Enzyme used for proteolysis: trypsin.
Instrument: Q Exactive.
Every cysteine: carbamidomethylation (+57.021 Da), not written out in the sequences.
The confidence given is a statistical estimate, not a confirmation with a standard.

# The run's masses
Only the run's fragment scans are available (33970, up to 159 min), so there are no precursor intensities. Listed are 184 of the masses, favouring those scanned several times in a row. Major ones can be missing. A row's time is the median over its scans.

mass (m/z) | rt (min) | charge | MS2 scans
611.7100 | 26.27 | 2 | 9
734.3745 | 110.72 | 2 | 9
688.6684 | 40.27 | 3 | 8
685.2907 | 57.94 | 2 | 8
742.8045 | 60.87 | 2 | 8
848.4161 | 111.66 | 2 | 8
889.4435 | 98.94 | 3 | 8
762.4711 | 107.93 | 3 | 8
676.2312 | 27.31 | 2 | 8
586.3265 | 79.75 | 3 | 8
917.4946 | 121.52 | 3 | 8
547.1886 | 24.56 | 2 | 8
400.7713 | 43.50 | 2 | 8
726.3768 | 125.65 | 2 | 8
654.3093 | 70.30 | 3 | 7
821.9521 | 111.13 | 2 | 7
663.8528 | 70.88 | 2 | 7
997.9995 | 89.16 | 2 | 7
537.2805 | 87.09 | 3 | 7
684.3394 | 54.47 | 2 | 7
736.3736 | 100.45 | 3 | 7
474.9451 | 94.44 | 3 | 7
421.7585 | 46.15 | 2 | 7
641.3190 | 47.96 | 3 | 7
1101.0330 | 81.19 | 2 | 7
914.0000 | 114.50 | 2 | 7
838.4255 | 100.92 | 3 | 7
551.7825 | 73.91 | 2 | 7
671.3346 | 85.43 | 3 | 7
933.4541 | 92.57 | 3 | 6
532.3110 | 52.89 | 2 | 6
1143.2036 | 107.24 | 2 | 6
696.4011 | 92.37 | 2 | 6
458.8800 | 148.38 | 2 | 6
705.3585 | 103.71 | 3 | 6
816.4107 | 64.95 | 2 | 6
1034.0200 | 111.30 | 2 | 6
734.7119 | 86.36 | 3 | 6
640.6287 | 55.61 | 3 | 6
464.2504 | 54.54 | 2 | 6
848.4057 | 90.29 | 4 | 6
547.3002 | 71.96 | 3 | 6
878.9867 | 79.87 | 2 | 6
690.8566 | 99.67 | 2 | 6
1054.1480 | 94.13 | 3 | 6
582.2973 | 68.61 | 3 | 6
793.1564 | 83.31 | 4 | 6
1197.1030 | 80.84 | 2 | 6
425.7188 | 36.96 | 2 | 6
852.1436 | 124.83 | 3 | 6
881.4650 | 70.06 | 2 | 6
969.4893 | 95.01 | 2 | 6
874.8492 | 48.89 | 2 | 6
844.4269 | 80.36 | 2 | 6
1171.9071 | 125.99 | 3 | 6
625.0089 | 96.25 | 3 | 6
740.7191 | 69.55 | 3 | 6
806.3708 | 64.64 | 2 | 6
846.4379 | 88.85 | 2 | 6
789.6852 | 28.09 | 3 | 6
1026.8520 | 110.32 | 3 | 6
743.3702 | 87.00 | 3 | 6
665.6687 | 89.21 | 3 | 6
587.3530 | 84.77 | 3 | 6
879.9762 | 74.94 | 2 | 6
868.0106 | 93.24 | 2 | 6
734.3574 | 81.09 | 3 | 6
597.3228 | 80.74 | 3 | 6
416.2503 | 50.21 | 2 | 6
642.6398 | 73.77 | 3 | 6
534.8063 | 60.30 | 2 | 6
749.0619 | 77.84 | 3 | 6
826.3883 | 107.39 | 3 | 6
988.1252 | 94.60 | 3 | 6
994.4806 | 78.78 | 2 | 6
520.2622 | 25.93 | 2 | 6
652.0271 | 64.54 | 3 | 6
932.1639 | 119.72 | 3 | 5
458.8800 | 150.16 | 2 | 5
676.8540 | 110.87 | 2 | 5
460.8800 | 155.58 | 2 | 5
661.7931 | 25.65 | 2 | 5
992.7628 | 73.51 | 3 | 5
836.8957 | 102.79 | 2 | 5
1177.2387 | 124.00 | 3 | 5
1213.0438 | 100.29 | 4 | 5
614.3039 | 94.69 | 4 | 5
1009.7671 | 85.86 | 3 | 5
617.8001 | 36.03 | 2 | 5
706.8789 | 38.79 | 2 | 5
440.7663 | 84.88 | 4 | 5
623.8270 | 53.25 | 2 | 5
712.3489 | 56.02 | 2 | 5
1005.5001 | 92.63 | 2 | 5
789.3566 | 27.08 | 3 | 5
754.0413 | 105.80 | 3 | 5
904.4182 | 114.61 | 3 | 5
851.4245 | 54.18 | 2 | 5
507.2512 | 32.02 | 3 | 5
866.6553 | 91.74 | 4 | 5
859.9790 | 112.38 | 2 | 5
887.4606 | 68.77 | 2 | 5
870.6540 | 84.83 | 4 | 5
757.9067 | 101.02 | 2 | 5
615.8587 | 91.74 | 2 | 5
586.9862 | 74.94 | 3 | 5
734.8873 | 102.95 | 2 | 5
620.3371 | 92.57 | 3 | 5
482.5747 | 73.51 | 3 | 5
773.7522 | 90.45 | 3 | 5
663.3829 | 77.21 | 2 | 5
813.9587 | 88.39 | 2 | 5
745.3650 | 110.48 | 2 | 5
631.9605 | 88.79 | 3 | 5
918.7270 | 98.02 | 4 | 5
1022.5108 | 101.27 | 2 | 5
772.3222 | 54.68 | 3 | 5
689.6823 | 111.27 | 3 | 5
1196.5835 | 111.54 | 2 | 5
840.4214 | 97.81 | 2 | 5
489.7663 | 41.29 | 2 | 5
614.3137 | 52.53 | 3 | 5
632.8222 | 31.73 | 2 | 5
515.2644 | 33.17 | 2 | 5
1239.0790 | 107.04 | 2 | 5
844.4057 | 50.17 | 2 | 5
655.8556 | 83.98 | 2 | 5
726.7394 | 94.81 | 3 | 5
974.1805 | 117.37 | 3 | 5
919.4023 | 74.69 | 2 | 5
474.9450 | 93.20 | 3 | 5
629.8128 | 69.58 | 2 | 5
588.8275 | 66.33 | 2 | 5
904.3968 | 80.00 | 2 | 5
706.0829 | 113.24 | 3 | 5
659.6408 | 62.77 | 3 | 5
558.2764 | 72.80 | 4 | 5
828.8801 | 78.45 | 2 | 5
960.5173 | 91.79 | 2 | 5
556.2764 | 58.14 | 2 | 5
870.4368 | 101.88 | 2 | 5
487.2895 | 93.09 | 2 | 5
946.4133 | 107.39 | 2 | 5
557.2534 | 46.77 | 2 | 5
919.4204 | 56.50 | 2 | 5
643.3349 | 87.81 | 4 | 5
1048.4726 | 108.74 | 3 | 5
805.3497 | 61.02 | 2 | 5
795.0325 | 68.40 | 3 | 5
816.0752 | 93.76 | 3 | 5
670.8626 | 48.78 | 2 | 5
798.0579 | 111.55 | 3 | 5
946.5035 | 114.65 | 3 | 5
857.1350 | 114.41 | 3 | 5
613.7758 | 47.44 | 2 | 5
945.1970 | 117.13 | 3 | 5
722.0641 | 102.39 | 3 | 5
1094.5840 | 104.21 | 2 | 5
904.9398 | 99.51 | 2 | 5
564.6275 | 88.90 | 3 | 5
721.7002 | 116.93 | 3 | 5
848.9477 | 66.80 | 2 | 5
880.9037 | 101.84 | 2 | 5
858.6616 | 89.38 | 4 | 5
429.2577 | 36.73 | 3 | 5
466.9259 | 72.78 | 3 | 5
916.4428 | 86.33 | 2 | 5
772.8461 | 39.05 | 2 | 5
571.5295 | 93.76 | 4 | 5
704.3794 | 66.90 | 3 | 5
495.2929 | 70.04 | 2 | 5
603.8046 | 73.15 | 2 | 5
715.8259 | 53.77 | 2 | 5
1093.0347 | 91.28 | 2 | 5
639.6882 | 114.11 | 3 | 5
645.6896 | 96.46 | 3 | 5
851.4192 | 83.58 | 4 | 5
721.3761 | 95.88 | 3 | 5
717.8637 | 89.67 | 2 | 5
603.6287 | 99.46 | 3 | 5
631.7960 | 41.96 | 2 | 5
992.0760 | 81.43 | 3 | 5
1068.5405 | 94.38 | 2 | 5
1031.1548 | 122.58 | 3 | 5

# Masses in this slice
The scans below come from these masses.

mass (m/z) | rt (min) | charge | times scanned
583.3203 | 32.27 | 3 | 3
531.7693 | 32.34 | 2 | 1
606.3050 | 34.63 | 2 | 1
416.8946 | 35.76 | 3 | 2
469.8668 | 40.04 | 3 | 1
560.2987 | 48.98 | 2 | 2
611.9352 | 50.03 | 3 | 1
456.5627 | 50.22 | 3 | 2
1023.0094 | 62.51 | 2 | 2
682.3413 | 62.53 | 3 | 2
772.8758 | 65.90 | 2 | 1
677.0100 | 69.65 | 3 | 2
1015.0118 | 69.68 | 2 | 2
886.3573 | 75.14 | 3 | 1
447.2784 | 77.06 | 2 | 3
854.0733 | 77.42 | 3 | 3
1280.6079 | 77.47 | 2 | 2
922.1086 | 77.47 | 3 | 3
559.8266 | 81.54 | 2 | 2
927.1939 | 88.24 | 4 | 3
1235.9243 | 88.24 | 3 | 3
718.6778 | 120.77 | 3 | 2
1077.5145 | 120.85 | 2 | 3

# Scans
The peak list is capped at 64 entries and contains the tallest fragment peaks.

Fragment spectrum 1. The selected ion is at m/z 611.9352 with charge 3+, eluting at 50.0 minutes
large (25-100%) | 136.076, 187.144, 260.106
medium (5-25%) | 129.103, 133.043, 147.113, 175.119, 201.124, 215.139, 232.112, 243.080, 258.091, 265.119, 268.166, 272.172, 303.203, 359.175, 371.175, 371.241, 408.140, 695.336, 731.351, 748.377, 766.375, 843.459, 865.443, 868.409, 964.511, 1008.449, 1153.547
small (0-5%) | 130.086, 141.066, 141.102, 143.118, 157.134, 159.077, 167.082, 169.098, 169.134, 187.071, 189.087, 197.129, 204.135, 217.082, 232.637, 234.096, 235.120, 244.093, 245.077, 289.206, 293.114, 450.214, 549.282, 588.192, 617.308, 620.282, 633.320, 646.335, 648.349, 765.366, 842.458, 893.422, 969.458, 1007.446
Peak identities:
mz,ion
175.119,y1 +R
272.172,y2 +P
371.241,y3 +V
617.308,y5 +MD
731.351,y6 +N
868.409,y7 +H
969.458,y8 +T
1153.547,y10 +PS
293.114,b2 +YE
408.140,b3 +D
265.119,a2
371.175,int. ICP
133.043,C(cam) immonium
136.076,Y immonium
Interpretation: YEDICPSTHNMDVPR - 0.99

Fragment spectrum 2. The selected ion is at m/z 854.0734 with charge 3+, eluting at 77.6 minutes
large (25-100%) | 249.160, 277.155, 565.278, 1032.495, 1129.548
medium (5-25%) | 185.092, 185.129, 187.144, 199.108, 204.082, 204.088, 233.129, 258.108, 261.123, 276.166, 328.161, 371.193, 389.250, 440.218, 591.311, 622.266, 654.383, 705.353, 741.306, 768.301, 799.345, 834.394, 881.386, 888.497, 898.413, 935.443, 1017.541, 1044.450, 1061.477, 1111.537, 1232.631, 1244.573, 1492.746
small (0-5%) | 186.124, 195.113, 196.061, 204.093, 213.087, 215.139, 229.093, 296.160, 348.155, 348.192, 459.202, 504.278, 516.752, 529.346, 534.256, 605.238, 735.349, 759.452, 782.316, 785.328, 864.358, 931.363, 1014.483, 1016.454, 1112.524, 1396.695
Peak identities:
mz,ion
276.166,y2 +TR
389.250,y3 +I
504.278,y4 +D
591.311,y5 +S
296.160,y5^2
705.353,y6 +N
834.394,y7 +E
935.443,y8 +T
1032.495,y9 +P
516.752,y9^2
1129.548,y10 +P
565.278,y10^2
1244.573,y11 +D
277.155,b2 +IY
440.218,b3 +Y
799.345,b6 +MNN
898.413,b7 +V
1061.477,b8 +Y
186.124,y3-H2O^2
1014.483,y9-H2O
1111.537,y10-H2O
1112.524,y10-NH3
782.316,b6-NH3
881.386,b7-NH3
1044.450,b8-NH3
249.160,a2
185.092,int. DP-CO
185.129,int. LA
187.144,int. IT-CO
195.113,int. PP
199.108,int. PT
213.087,int. DP
215.139,int. IT
229.093,int. NN
258.108,int. AAD
328.161,int. NNV
348.192,int. YLA
371.193,int. LAAD
459.202,int. MNNV
Interpretation: IYYMNNVYLAADPPTENSDITR - 0.99

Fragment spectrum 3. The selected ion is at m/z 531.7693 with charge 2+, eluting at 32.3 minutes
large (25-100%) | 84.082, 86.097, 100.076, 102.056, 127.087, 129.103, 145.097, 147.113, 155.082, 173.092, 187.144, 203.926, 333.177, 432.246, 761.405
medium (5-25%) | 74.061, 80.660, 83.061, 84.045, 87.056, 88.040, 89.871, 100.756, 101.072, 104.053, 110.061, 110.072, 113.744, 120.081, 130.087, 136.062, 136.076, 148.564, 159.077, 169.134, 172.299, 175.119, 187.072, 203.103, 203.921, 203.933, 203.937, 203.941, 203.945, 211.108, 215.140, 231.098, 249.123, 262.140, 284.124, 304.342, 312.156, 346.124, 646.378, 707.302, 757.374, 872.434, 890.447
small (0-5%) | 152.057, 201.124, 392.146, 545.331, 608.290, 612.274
Peak identities:
mz,ion
147.113,y1 +K
262.140,y2 +D
333.177,y3 +A
432.246,y4 +V
545.331,y5 +I
646.378,y6 +T
761.405,y7 +D
890.447,y8 +E
173.092,b2 +AT
129.103,y1-H2O
130.087,y1-NH3
872.434,y8-H2O
155.082,b2-H2O
284.124,b3-H2O
145.097,a2
159.077,int. AD-CO
187.072,int. AD
187.144,int. TI-CO
203.103,int. TE-CO
215.140,int. TI
231.098,int. TE
346.124,int. TED
74.061,T immonium
84.045,E-H2O immonium
84.082,K-NH3 immonium
86.097,L/I immonium
88.040,D immonium
102.056,E immonium
Interpretation: ATEDTIVADK - 0.99

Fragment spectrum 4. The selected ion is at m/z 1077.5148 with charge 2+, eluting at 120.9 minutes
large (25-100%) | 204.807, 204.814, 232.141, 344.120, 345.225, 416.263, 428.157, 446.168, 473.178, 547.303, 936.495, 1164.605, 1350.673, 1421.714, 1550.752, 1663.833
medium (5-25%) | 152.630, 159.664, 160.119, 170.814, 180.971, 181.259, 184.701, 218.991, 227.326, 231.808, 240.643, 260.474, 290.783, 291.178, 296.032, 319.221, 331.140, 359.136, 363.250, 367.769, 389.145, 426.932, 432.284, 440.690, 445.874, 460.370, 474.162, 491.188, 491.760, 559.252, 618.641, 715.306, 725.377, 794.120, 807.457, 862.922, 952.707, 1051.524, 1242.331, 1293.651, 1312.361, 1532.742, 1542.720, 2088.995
Peak identities:
mz,ion
232.141,y2 +GR
345.225,y3 +L
416.263,y4 +A
547.303,y5 +M
807.457,y7 +FL
936.495,y8 +E
1051.524,y9 +D
1164.605,y10 +L
1293.651,y11 +E
1350.673,y12 +G
1421.714,y13 +A
1550.752,y14 +E
1663.833,y15 +I
344.120,b4
491.188,b5 +F
1532.742,y14-H2O
473.178,b5-H2O
474.162,b5-NH3
715.306,b7-H2O
Interpretation: DGNGFIEAGELDEFLMALGR - 0.99

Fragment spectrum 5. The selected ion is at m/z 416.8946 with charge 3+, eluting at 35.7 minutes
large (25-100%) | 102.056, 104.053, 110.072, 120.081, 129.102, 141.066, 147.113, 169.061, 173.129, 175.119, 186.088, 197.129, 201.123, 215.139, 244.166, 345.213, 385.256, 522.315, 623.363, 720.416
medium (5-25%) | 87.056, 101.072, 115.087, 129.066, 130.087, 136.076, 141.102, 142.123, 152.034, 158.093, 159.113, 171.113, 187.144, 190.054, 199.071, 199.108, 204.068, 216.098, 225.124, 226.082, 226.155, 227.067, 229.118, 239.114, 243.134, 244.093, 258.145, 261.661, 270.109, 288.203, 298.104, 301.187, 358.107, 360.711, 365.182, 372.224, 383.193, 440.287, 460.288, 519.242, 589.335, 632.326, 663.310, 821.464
Peak identities:
mz,ion
175.119,y1 +R
288.203,y2 +I
385.256,y3 +P
522.315,y4 +H
261.661,y4^2
623.363,y5 +T
720.416,y6 +P
360.711,y6^2
821.464,y7 +T
186.088,b2 +AN
169.061,b2-NH3
298.104,b3-NH3
158.093,a2
87.056,N immonium
102.056,E immonium
110.072,H immonium
Interpretation: ANELTPTHPIR - 0.99

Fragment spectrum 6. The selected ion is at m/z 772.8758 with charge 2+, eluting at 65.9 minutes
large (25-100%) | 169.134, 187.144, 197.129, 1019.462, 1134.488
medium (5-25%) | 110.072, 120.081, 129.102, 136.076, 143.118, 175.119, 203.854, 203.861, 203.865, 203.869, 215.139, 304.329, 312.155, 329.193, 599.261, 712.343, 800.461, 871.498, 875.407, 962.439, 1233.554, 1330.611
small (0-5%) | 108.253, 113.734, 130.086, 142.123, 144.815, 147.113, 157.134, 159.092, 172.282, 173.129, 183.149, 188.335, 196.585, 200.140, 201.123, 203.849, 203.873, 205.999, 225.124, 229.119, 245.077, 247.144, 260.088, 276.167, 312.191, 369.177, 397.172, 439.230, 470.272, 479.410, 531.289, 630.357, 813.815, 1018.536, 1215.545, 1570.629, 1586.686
Peak identities:
mz,ion
175.119,y1 +R
276.167,y2 +T
439.230,y3 +Y
599.261,y4 +C
712.343,y5 +L
875.407,y6 +Y
962.439,y7 +S
1019.462,y8 +G
1134.488,y9 +D
1233.554,y10 +V
1330.611,y11 +P
215.139,b2 +TI
312.191,b3 +P
1215.545,y10-H2O
197.129,b2-H2O
187.144,a2
260.088,int. DGS
312.155,int. PVD
369.177,int. PVDG
136.076,Y immonium
Interpretation: TIPVDGSYLCYTR - 0.99

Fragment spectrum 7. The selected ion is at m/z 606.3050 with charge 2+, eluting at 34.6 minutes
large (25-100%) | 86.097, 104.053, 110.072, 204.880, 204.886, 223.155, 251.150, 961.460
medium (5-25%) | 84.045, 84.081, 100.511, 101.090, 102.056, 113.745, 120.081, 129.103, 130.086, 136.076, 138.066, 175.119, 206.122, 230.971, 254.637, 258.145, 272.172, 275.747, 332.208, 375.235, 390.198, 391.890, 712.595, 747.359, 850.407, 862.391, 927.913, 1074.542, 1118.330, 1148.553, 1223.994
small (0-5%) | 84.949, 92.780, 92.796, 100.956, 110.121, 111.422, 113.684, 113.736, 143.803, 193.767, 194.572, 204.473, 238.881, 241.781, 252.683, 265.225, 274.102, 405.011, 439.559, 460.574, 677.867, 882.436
Peak identities:
mz,ion
175.119,y1 +R
375.235,y3 +SL
747.359,y6 +ENE
862.391,y7 +D
961.460,y8 +V
1074.542,y9 +L
251.150,b2 +HL
332.208,b3-H2O
223.155,a2
84.045,E-H2O immonium
86.097,L/I immonium
102.056,E immonium
110.072,H immonium
Interpretation: HLVDENESLR - 0.99

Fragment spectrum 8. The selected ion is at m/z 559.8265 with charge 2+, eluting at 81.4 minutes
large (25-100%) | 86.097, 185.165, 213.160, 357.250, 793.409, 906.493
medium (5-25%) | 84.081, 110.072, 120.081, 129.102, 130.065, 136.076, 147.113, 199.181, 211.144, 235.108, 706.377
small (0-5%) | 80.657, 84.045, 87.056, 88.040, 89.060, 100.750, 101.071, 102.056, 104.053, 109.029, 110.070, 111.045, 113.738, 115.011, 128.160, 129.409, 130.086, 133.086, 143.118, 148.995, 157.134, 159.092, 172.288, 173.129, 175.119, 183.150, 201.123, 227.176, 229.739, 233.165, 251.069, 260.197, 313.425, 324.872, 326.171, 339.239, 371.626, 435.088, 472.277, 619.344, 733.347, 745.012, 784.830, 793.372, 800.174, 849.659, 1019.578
Peak identities:
mz,ion
147.113,y1 +K
260.197,y2 +L
357.250,y3 +P
472.277,y4 +D
619.344,y5 +F
706.377,y6 +S
793.409,y7 +S
906.493,y8 +L
1019.578,y9 +L
213.160,b2 +VL
129.102,y1-H2O
130.086,y1-NH3
339.239,y3-H2O
185.165,a2
173.129,int. LS-CO
183.150,int. PL-CO
199.181,int. LL-CO
201.123,int. LS
211.144,int. PL
227.176,int. LL
235.108,int. SF
326.171,int. DPL
84.081,K-NH3 immonium
86.097,L/I immonium
88.040,D immonium
120.081,F immonium
Interpretation: VLLSSFDPLK - 0.99

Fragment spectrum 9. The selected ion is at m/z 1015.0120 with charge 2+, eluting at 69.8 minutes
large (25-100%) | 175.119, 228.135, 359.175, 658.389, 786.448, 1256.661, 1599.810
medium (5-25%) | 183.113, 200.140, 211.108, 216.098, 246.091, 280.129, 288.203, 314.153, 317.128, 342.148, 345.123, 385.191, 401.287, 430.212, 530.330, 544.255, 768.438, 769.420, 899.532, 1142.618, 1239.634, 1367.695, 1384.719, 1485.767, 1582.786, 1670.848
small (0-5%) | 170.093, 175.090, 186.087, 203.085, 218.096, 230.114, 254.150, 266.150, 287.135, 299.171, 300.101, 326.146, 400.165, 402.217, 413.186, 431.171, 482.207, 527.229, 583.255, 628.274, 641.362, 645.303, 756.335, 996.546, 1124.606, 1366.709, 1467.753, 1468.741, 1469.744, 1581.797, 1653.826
Peak identities:
mz,ion
175.119,y1 +R
288.203,y2 +L
401.287,y3 +L
530.330,y4 +E
658.389,y5 +Q
786.448,y6 +Q
899.532,y7 +L
1142.618,y9 +EN
1256.661,y10 +N
1384.719,y11 +Q
1485.767,y12 +T
1599.810,y13 +N
1670.848,y14 +A
228.135,b2 +LN
359.175,b3 +M
430.212,b4 +A
544.255,b5 +N
645.303,b6 +T
641.362,y5-NH3
768.438,y6-H2O
769.420,y6-NH3
996.546,y8-NH3
1124.606,y9-H2O
1239.634,y10-NH3
1366.709,y11-H2O
1367.695,y11-NH3
1467.753,y12-H2O
1468.741,y12-NH3
1581.797,y13-H2O
1582.786,y13-NH3
1653.826,y14-NH3
211.108,b2-NH3
342.148,b3-NH3
413.186,b4-NH3
527.229,b5-NH3
628.274,b6-NH3
756.335,b7-NH3
200.140,a2
402.217,a4
175.090,int. MA-CO
186.087,int. AN
203.085,int. MA
216.098,int. NT
218.096,int. NM-CO
230.114,int. TQ
246.091,int. NM
287.135,int. ANT
317.128,int. NMA
431.171,int. NMAN
1469.744,y12-NH3 13C
Interpretation: LNMANTQNENLQQELLR - 0.98

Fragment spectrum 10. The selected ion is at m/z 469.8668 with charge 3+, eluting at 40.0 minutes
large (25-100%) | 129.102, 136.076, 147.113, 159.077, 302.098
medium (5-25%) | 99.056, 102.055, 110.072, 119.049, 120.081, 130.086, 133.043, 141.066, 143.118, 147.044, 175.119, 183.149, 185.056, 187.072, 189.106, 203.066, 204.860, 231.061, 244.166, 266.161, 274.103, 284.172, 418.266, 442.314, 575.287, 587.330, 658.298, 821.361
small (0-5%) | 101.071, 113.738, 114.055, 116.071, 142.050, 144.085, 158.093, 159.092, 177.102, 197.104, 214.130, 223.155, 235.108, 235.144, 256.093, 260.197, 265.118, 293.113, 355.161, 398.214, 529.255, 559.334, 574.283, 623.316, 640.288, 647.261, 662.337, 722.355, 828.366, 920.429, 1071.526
Peak identities:
mz,ion
147.113,y1 +K
284.172,y2 +H
398.214,y3 +N
529.255,y4 +M
658.298,y5 +E
821.361,y6 +Y
920.429,y7 +V
187.072,b2 +DA
302.098,b3 +D
129.102,y1-H2O
130.086,y1-NH3
266.161,y2-H2O
640.288,y5-H2O
159.077,a2
274.103,a3
203.066,int. DD-CO
231.061,int. DD
265.118,int. YE-CO
293.113,int. YE
102.055,E immonium
110.072,H immonium
136.076,Y immonium
Interpretation: DADDAVYEMNHK - 0.99

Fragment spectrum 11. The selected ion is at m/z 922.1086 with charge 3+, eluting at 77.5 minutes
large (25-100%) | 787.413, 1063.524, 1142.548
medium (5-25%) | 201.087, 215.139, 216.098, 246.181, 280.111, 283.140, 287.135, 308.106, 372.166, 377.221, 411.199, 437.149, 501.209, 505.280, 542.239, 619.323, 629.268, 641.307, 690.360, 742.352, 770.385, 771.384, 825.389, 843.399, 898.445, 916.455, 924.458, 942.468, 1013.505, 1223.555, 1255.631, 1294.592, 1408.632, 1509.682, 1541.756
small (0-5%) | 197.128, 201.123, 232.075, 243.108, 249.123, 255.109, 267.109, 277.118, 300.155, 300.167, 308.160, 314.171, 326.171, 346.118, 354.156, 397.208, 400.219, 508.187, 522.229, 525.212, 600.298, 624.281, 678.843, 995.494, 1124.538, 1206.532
Peak identities: no assignments
Interpretation: no confident match

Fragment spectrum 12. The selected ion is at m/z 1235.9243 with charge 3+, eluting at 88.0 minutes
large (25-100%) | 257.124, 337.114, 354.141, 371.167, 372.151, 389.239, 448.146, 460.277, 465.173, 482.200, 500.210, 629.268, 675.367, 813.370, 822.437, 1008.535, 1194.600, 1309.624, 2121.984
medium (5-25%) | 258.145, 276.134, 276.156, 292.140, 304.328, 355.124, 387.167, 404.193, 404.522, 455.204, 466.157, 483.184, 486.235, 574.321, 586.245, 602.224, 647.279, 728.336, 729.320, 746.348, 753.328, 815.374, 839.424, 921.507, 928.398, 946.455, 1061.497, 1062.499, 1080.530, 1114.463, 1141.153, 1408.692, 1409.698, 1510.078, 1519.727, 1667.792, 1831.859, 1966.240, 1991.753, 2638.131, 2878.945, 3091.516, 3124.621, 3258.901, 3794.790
Peak identities:
mz,ion
276.156,y2 +EK
389.239,y3 +L
460.277,y4 +A
574.321,y5 +N
675.367,y6 +T
822.437,y7 +F
921.507,y8 +V
1008.535,y9 +S
1194.600,y11 +GE
1309.624,y12 +D
1408.692,y13 +V
1667.792,y15 +MQ
2121.984,y19
1061.497,y19^2
372.151,b3 +ENQ
500.210,b4 +Q
647.279,b5 +F
746.348,b6 +V
946.455,b8 +SL
258.145,y2-H2O
1519.727,y14-NH3
354.141,b3-H2O
355.124,b3-NH3
482.200,b4-H2O
483.184,b4-NH3
629.268,b5-H2O
728.336,b6-H2O
729.320,b6-NH3
815.374,b7-H2O
257.124,int. QQ
276.134,int. QF
292.140,int. PGH
371.167,int. NQQ
404.193,int. QQF
455.204,int. PGHY
586.245,int. PGHYM
1409.698,y13 13C
Interpretation: ENQQFVSLNQEGPIPGHYMQVDGESVFTNALEK - 0.99

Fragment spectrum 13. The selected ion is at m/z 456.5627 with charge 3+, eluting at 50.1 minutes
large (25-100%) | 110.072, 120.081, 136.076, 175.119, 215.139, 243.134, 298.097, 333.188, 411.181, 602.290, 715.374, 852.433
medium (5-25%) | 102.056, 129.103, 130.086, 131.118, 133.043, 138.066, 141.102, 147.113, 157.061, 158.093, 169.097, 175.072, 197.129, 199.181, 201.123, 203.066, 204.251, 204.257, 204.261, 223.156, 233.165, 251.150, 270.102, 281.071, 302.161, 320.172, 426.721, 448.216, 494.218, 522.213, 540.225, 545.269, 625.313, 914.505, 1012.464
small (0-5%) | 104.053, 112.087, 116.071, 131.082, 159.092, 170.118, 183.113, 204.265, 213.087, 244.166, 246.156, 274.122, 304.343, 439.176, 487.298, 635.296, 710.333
Peak identities:
mz,ion
175.119,y1 +R
246.156,y2 +A
333.188,y3 +S
448.216,y4 +D
545.269,y5 +P
602.290,y6 +G
715.374,y7 +L
852.433,y8 +H
426.721,y8^2
1012.464,y9 +C
243.134,b2 +LE
158.093,y1-NH3
635.296,b5-H2O
215.139,a2
175.072,int. DS-CO
203.066,int. DS
213.087,int. PD
223.156,int. HL-CO
251.150,int. HL
270.102,int. CH-CO
274.122,int. IC
298.097,int. CH
411.181,int. ICH
540.225,int. EICH
102.056,E immonium
110.072,H immonium
112.087,R-NH3 immonium
133.043,C(cam) immonium
Interpretation: LEICHLGPDSAR - 0.99

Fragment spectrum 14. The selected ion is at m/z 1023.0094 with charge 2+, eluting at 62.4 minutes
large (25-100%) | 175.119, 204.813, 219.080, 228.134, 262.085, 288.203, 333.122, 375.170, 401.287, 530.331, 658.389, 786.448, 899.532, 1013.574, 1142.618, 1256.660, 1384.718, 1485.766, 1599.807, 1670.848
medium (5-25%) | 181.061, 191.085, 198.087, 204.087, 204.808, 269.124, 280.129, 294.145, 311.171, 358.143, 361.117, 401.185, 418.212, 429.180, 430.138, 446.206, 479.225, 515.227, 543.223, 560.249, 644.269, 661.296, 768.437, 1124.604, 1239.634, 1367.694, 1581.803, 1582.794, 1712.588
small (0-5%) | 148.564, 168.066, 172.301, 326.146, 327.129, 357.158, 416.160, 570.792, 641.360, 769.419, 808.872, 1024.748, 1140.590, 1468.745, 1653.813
Relative to scan 9, this peptide measures about 15.99 Da heavier. Shared peaks include that scan's y6, y7, y9, y10, y11, y12, y13 and y14. Moved by the same mass: that scan's b3 to 375.170, b4 to 446.206, b5 to 560.249, b6 to 661.296.
Peak identities:
mz,ion
175.119,y1 +R
288.203,y2 +L
401.287,y3 +L
530.331,y4 +E
658.389,y5 +Q
786.448,y6 +Q
899.532,y7 +L
1013.574,y8 +N
1142.618,y9 +E
1256.660,y10 +N
1384.718,y11 +Q
1485.766,y12 +T
1599.807,y13 +N
1670.848,y14 +A
228.134,b2 +LN
375.170,b3 +M[Oxidation]
446.206,b4 +A
560.249,b5 +N
661.296,b6 +T
641.360,y5-NH3
768.437,y6-H2O
769.419,y6-NH3
1124.604,y9-H2O
1239.634,y10-NH3
1367.694,y11-NH3
1468.745,y12-NH3
1581.803,y13-H2O
1582.794,y13-NH3
1653.813,y14-NH3
311.171,b3-CH4SO
357.158,b3-H2O
358.143,b3-NH3
429.180,b4-NH3
543.223,b5-NH3
644.269,b6-NH3
418.212,a4
191.085,int. M[Oxidation]A-CO
219.080,int. M[Oxidation]A
262.085,int. NM[Oxidation]
333.122,int. NM[Oxidation]A
Interpretation: LNM[Oxidation]ANTQNENLQQELLR - 0.99

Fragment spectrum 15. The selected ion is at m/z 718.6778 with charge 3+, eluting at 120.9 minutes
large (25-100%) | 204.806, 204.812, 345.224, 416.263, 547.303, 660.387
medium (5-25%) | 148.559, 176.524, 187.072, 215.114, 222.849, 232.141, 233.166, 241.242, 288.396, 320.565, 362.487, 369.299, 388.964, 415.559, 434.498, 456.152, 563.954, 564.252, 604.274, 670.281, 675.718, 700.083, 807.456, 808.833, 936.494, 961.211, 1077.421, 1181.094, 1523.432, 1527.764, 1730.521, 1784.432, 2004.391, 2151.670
The same neutral mass as scan 4, at another charge and at about the same time. Recurring here: scan 4's y2, y3, y4, y5, y7 and y8.
Peak identities:
mz,ion
232.141,y2 +GR
345.224,y3 +L
416.263,y4 +A
547.303,y5 +M
660.387,y6 +L
807.456,y7 +F
936.494,y8 +E
604.274,b6
215.114,y2-NH3
Interpretation: DGNGFIEAGELDEFLMALGR - 0.90

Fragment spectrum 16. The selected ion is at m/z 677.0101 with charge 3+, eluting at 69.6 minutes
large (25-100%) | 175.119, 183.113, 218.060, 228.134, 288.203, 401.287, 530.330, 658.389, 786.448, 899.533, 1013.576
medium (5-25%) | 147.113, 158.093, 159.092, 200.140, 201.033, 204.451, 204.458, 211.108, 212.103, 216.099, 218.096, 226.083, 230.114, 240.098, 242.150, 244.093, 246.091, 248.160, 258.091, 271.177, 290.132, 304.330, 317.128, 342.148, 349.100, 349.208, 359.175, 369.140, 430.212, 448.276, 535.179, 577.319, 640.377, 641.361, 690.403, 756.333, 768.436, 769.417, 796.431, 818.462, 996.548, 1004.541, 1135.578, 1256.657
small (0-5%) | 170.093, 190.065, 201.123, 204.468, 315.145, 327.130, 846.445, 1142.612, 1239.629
The same neutral mass as scan 9, at another charge and at about the same time. The peaks in common include that scan's y2, y3, y4, y5, y6, y7, y9 and y10.
Peak identities:
mz,ion
175.119,y1 +R
288.203,y2 +L
401.287,y3 +L
530.330,y4 +E
658.389,y5 +Q
786.448,y6 +Q
899.533,y7 +L
1013.576,y8 +N
1142.612,y9 +E
1256.657,y10 +N
228.134,b2 +LN
359.175,b3 +M
430.212,b4 +A
158.093,y1-NH3
271.177,y2-NH3
640.377,y5-H2O
641.361,y5-NH3
768.436,y6-H2O
769.417,y6-NH3
996.548,y8-NH3
1239.629,y10-NH3
211.108,b2-NH3
342.148,b3-NH3
756.333,b7-NH3
200.140,a2
212.103,int. TQ-H2O
216.099,int. NT
218.096,int. NM-CO
226.083,int. NE-H2O
230.114,int. TQ
242.150,int. LQ
244.093,int. NE
246.091,int. NM
317.128,int. NMA
Interpretation: LNMANTQNENLQQELLR - 0.99
Likely interfering peptide: GCMWQLEVTTK (2+, m/z 676.82): y1 147.113, b2 218.060, y2 248.160, b3 349.100, y3 349.208, y4 448.276, b4 535.179, y5 577.319, y6 690.403, y7 818.462, y8 1004.541, y9 1135.578

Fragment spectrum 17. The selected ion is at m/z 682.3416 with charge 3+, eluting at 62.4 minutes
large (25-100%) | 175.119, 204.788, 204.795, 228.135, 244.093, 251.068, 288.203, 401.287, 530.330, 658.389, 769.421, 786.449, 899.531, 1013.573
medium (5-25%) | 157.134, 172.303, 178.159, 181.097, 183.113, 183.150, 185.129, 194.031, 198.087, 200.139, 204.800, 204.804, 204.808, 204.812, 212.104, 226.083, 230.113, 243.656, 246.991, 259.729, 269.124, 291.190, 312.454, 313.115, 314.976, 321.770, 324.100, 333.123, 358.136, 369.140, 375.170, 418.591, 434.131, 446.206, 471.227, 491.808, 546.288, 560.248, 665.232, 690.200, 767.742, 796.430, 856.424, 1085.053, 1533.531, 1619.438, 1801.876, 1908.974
The same neutral mass as scan 14, at another charge and at about the same time. Recurring here: scan 14's y1, y2, y3, y4, y5, y6, y7 and y8.
Peak identities:
mz,ion
175.119,y1 +R
288.203,y2 +L
401.287,y3 +L
530.330,y4 +E
658.389,y5 +Q
786.449,y6 +Q
899.531,y7 +L
1013.573,y8 +N
228.135,b2 +LN
375.170,b3 +M[Oxidation]
446.206,b4 +A
560.248,b5 +N
769.421,y6-NH3
200.139,a2
212.104,int. TQ-H2O
226.083,int. NE-H2O
230.113,int. TQ
244.093,int. NE
333.123,int. NM[Oxidation]A
358.136,int. NEN
Interpretation: LNM[Oxidation]ANTQNENLQQELLR - 0.99

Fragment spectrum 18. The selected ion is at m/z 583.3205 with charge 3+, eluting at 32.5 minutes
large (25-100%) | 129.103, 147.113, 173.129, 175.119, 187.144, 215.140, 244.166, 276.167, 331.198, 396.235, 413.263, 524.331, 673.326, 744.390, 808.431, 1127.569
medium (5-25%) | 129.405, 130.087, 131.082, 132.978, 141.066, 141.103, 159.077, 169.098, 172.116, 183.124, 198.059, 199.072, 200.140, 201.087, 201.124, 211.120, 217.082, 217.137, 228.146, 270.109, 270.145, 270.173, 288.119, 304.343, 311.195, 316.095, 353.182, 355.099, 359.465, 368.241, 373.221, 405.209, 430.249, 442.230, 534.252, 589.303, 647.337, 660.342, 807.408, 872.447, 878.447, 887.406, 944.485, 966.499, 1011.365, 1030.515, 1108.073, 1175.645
Peak identities:
mz,ion
175.119,y1 +R
276.167,y2 +T
405.209,y3 +E
534.252,y4 +E
647.337,y5 +L
744.390,y6 +P
872.447,y7 +Q
1030.515,y9 +SA
1127.569,y10 +P
228.146,b2 +RA
396.235,b4 +PA
524.331,b5 +K
311.195,b6^2 +P
211.120,b2-NH3
368.241,a4
353.182,int. PPSA
Interpretation: RAPAKPPSAQPLEETR - 0.99

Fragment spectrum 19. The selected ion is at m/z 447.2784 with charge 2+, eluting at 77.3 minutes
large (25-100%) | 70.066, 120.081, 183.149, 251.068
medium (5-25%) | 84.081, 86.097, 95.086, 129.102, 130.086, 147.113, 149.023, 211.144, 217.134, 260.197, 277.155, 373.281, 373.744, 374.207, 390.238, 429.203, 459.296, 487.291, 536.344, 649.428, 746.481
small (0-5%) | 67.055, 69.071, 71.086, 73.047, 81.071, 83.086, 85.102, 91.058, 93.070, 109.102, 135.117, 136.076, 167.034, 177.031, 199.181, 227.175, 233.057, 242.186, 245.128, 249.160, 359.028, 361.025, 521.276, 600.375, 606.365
Peak identities:
mz,ion
147.113,y1 +K
260.197,y2 +I
373.281,y3 +L
536.344,y4 +Y
649.428,y5 +I
746.481,y6 +P
373.744,y6^2
245.128,b2 +FP
521.276,b4 +IY
129.102,y1-H2O
130.086,y1-NH3
242.186,y2-H2O
217.134,a2
183.149,int. PI-CO
199.181,int. LI-CO
211.144,int. PI
227.175,int. LI
249.160,int. IY-CO
277.155,int. IY
374.207,int. PIY
390.238,int. IYL
487.291,int. PIYL
600.375,int. PIYLI
70.066,P immonium
84.081,K-NH3 immonium
86.097,L/I immonium
120.081,F immonium
136.076,Y immonium
Interpretation: FPIYLIK - 0.99

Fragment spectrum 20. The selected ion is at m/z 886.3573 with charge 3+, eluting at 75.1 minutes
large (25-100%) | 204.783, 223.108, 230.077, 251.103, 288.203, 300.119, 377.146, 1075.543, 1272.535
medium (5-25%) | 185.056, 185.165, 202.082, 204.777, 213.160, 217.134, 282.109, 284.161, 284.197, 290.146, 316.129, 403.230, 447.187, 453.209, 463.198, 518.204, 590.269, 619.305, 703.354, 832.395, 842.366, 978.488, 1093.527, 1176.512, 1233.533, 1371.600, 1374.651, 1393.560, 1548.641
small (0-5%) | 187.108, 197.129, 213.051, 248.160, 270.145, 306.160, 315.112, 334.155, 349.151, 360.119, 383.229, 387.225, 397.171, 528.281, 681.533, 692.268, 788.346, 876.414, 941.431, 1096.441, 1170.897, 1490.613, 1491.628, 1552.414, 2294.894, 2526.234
Peak identities:
mz,ion
290.146,y2 +DR
453.209,y3 +Y
590.269,y4 +H
703.354,y5 +I
832.395,y6 +E
1176.512,y9 +PCS
1233.533,y10 +G
1393.560,y11 +C
1490.613,y12 +P
230.077,b2 +DN
377.146,b3 +F
692.268,b5 +WE
213.051,b2-NH3
360.119,b3-NH3
202.082,a2
349.151,a3
315.112,int. GPC
463.198,int. FWE
1491.628,y12 13C
Interpretation: DNFWEMGETGPCGPCSEIHYDR - 0.99

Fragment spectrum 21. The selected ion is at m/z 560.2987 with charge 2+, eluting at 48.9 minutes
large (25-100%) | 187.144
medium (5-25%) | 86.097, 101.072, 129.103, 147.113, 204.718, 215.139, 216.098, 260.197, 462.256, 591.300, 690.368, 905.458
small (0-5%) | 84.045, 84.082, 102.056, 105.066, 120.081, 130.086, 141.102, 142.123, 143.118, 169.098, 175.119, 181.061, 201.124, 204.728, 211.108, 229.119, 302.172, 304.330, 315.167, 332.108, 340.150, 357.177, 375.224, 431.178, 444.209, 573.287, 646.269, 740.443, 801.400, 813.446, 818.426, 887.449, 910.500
Peak identities:
mz,ion
147.113,y1 +K
260.197,y2 +L
591.300,y5 +DES
690.368,y6 +V
818.426,y7 +Q
905.458,y8 +S
215.139,b2 +TL
302.172,b3 +S
129.103,y1-H2O
130.086,y1-NH3
573.287,y5-H2O
801.400,y7-NH3
887.449,y8-H2O
187.144,a2
201.124,int. LS
216.098,int. SQ
315.167,int. SQV
332.108,int. DES
431.178,int. VDES
84.045,E-H2O immonium
84.082,K-NH3 immonium
86.097,L/I immonium
101.072,Q immonium
102.056,E immonium
Interpretation: TLSQVDESLK - 0.60; or TLQSVDESLK - 0.10

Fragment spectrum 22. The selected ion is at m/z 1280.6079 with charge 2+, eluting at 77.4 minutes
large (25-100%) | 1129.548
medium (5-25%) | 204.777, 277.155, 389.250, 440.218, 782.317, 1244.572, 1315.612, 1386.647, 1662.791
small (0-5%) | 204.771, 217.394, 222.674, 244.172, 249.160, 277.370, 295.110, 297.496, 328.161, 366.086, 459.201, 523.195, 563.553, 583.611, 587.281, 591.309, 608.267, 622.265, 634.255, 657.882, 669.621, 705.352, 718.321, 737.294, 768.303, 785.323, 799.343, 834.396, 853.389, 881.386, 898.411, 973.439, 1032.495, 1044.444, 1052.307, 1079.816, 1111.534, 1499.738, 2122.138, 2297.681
Same neutral mass as scan 2, at another charge and at about the same time. Shared peaks include that scan's b7, y3, y5, y6, y7, y9, y10 and y11.
Peak identities:
mz,ion
389.250,y3 +ITR
591.309,y5 +SD
705.352,y6 +N
834.396,y7 +E
1032.495,y9 +PT
1129.548,y10 +P
1244.572,y11 +D
1315.612,y12 +A
1386.647,y13 +A
1499.738,y14 +L
1662.791,y15 +Y
277.155,b2 +IY
440.218,b3 +Y
799.343,b6 +MNN
898.411,b7 +V
1111.534,y10-H2O
782.317,b6-NH3
881.386,b7-NH3
1044.444,b8-NH3
249.160,a2
295.110,int. YM
328.161,int. NNV
459.201,int. MNNV
523.195,int. YMNN
Interpretation: IYYMNNVYLAADPPTENSDITR - 0.99

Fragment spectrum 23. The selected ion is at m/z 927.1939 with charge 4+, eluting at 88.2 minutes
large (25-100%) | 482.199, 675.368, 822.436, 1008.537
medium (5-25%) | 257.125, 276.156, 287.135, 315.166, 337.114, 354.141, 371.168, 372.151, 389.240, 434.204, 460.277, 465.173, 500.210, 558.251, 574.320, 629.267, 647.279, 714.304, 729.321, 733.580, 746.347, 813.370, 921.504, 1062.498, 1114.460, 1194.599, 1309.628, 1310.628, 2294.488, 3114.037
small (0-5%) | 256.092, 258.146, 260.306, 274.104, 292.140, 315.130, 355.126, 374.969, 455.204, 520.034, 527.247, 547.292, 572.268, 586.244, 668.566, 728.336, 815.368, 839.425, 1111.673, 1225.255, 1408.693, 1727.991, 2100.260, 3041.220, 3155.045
Same neutral mass as scan 12, in a different charge state and at about the same time. The peaks in common include that scan's y5, y6, y7, y8, y9, y11, y12 and y13.
Peak identities:
mz,ion
276.156,y2 +EK
389.240,y3 +L
460.277,y4 +A
574.320,y5 +N
675.368,y6 +T
822.436,y7 +F
921.504,y8 +V
1008.537,y9 +S
1194.599,y11 +GE
1309.628,y12 +D
1408.693,y13 +V
372.151,b3 +ENQ
500.210,b4 +Q
647.279,b5 +F
746.347,b6 +V
258.146,y2-H2O
354.141,b3-H2O
355.126,b3-NH3
482.199,b4-H2O
629.267,b5-H2O
728.336,b6-H2O
729.321,b6-NH3
815.368,b7-H2O
256.092,int. GES-H2O
257.125,int. QQ
274.104,int. GES
287.135,int. TNA
292.140,int. PGH
315.130,int. QEG
315.166,int. SLN
371.168,int. NQQ
434.204,int. FTNA
455.204,int. PGHY
586.244,int. PGHYM
714.304,int. PGHYMQ
1310.628,y12 13C
Interpretation: ENQQFVSLNQEGPIPGHYMQVDGESVFTNALEK - 0.90

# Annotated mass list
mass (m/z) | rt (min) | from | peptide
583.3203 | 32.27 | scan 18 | RAPAKPPSAQPLEETR
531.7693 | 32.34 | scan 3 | ATEDTIVADK
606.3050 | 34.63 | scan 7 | HLVDENESLR
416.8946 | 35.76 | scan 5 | ANELTPTHPIR
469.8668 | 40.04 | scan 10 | DADDAVYEMNHK
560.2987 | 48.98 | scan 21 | TLSQVDESLK (uncertain)
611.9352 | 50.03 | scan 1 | YEDICPSTHNMDVPR
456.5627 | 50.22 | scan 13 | LEICHLGPDSAR
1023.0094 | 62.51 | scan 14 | LNM[Oxidation]ANTQNENLQQELLR
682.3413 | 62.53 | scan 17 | LNM[Oxidation]ANTQNENLQQELLR
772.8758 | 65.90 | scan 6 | TIPVDGSYLCYTR
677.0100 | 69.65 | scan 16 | LNMANTQNENLQQELLR
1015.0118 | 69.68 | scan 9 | LNMANTQNENLQQELLR
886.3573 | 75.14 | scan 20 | DNFWEMGETGPCGPCSEIHYDR
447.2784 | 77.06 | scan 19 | FPIYLIK
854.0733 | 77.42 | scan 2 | IYYMNNVYLAADPPTENSDITR
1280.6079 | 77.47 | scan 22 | IYYMNNVYLAADPPTENSDITR
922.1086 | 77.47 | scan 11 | no label
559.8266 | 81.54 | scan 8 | VLLSSFDPLK
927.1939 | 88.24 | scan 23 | ENQQFVSLNQEGPIPGHYMQVDGESVFTNALEK
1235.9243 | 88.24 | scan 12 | ENQQFVSLNQEGPIPGHYMQVDGESVFTNALEK
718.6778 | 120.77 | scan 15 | DGNGFIEAGELDEFLMALGR
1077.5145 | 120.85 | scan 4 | DGNGFIEAGELDEFLMALGR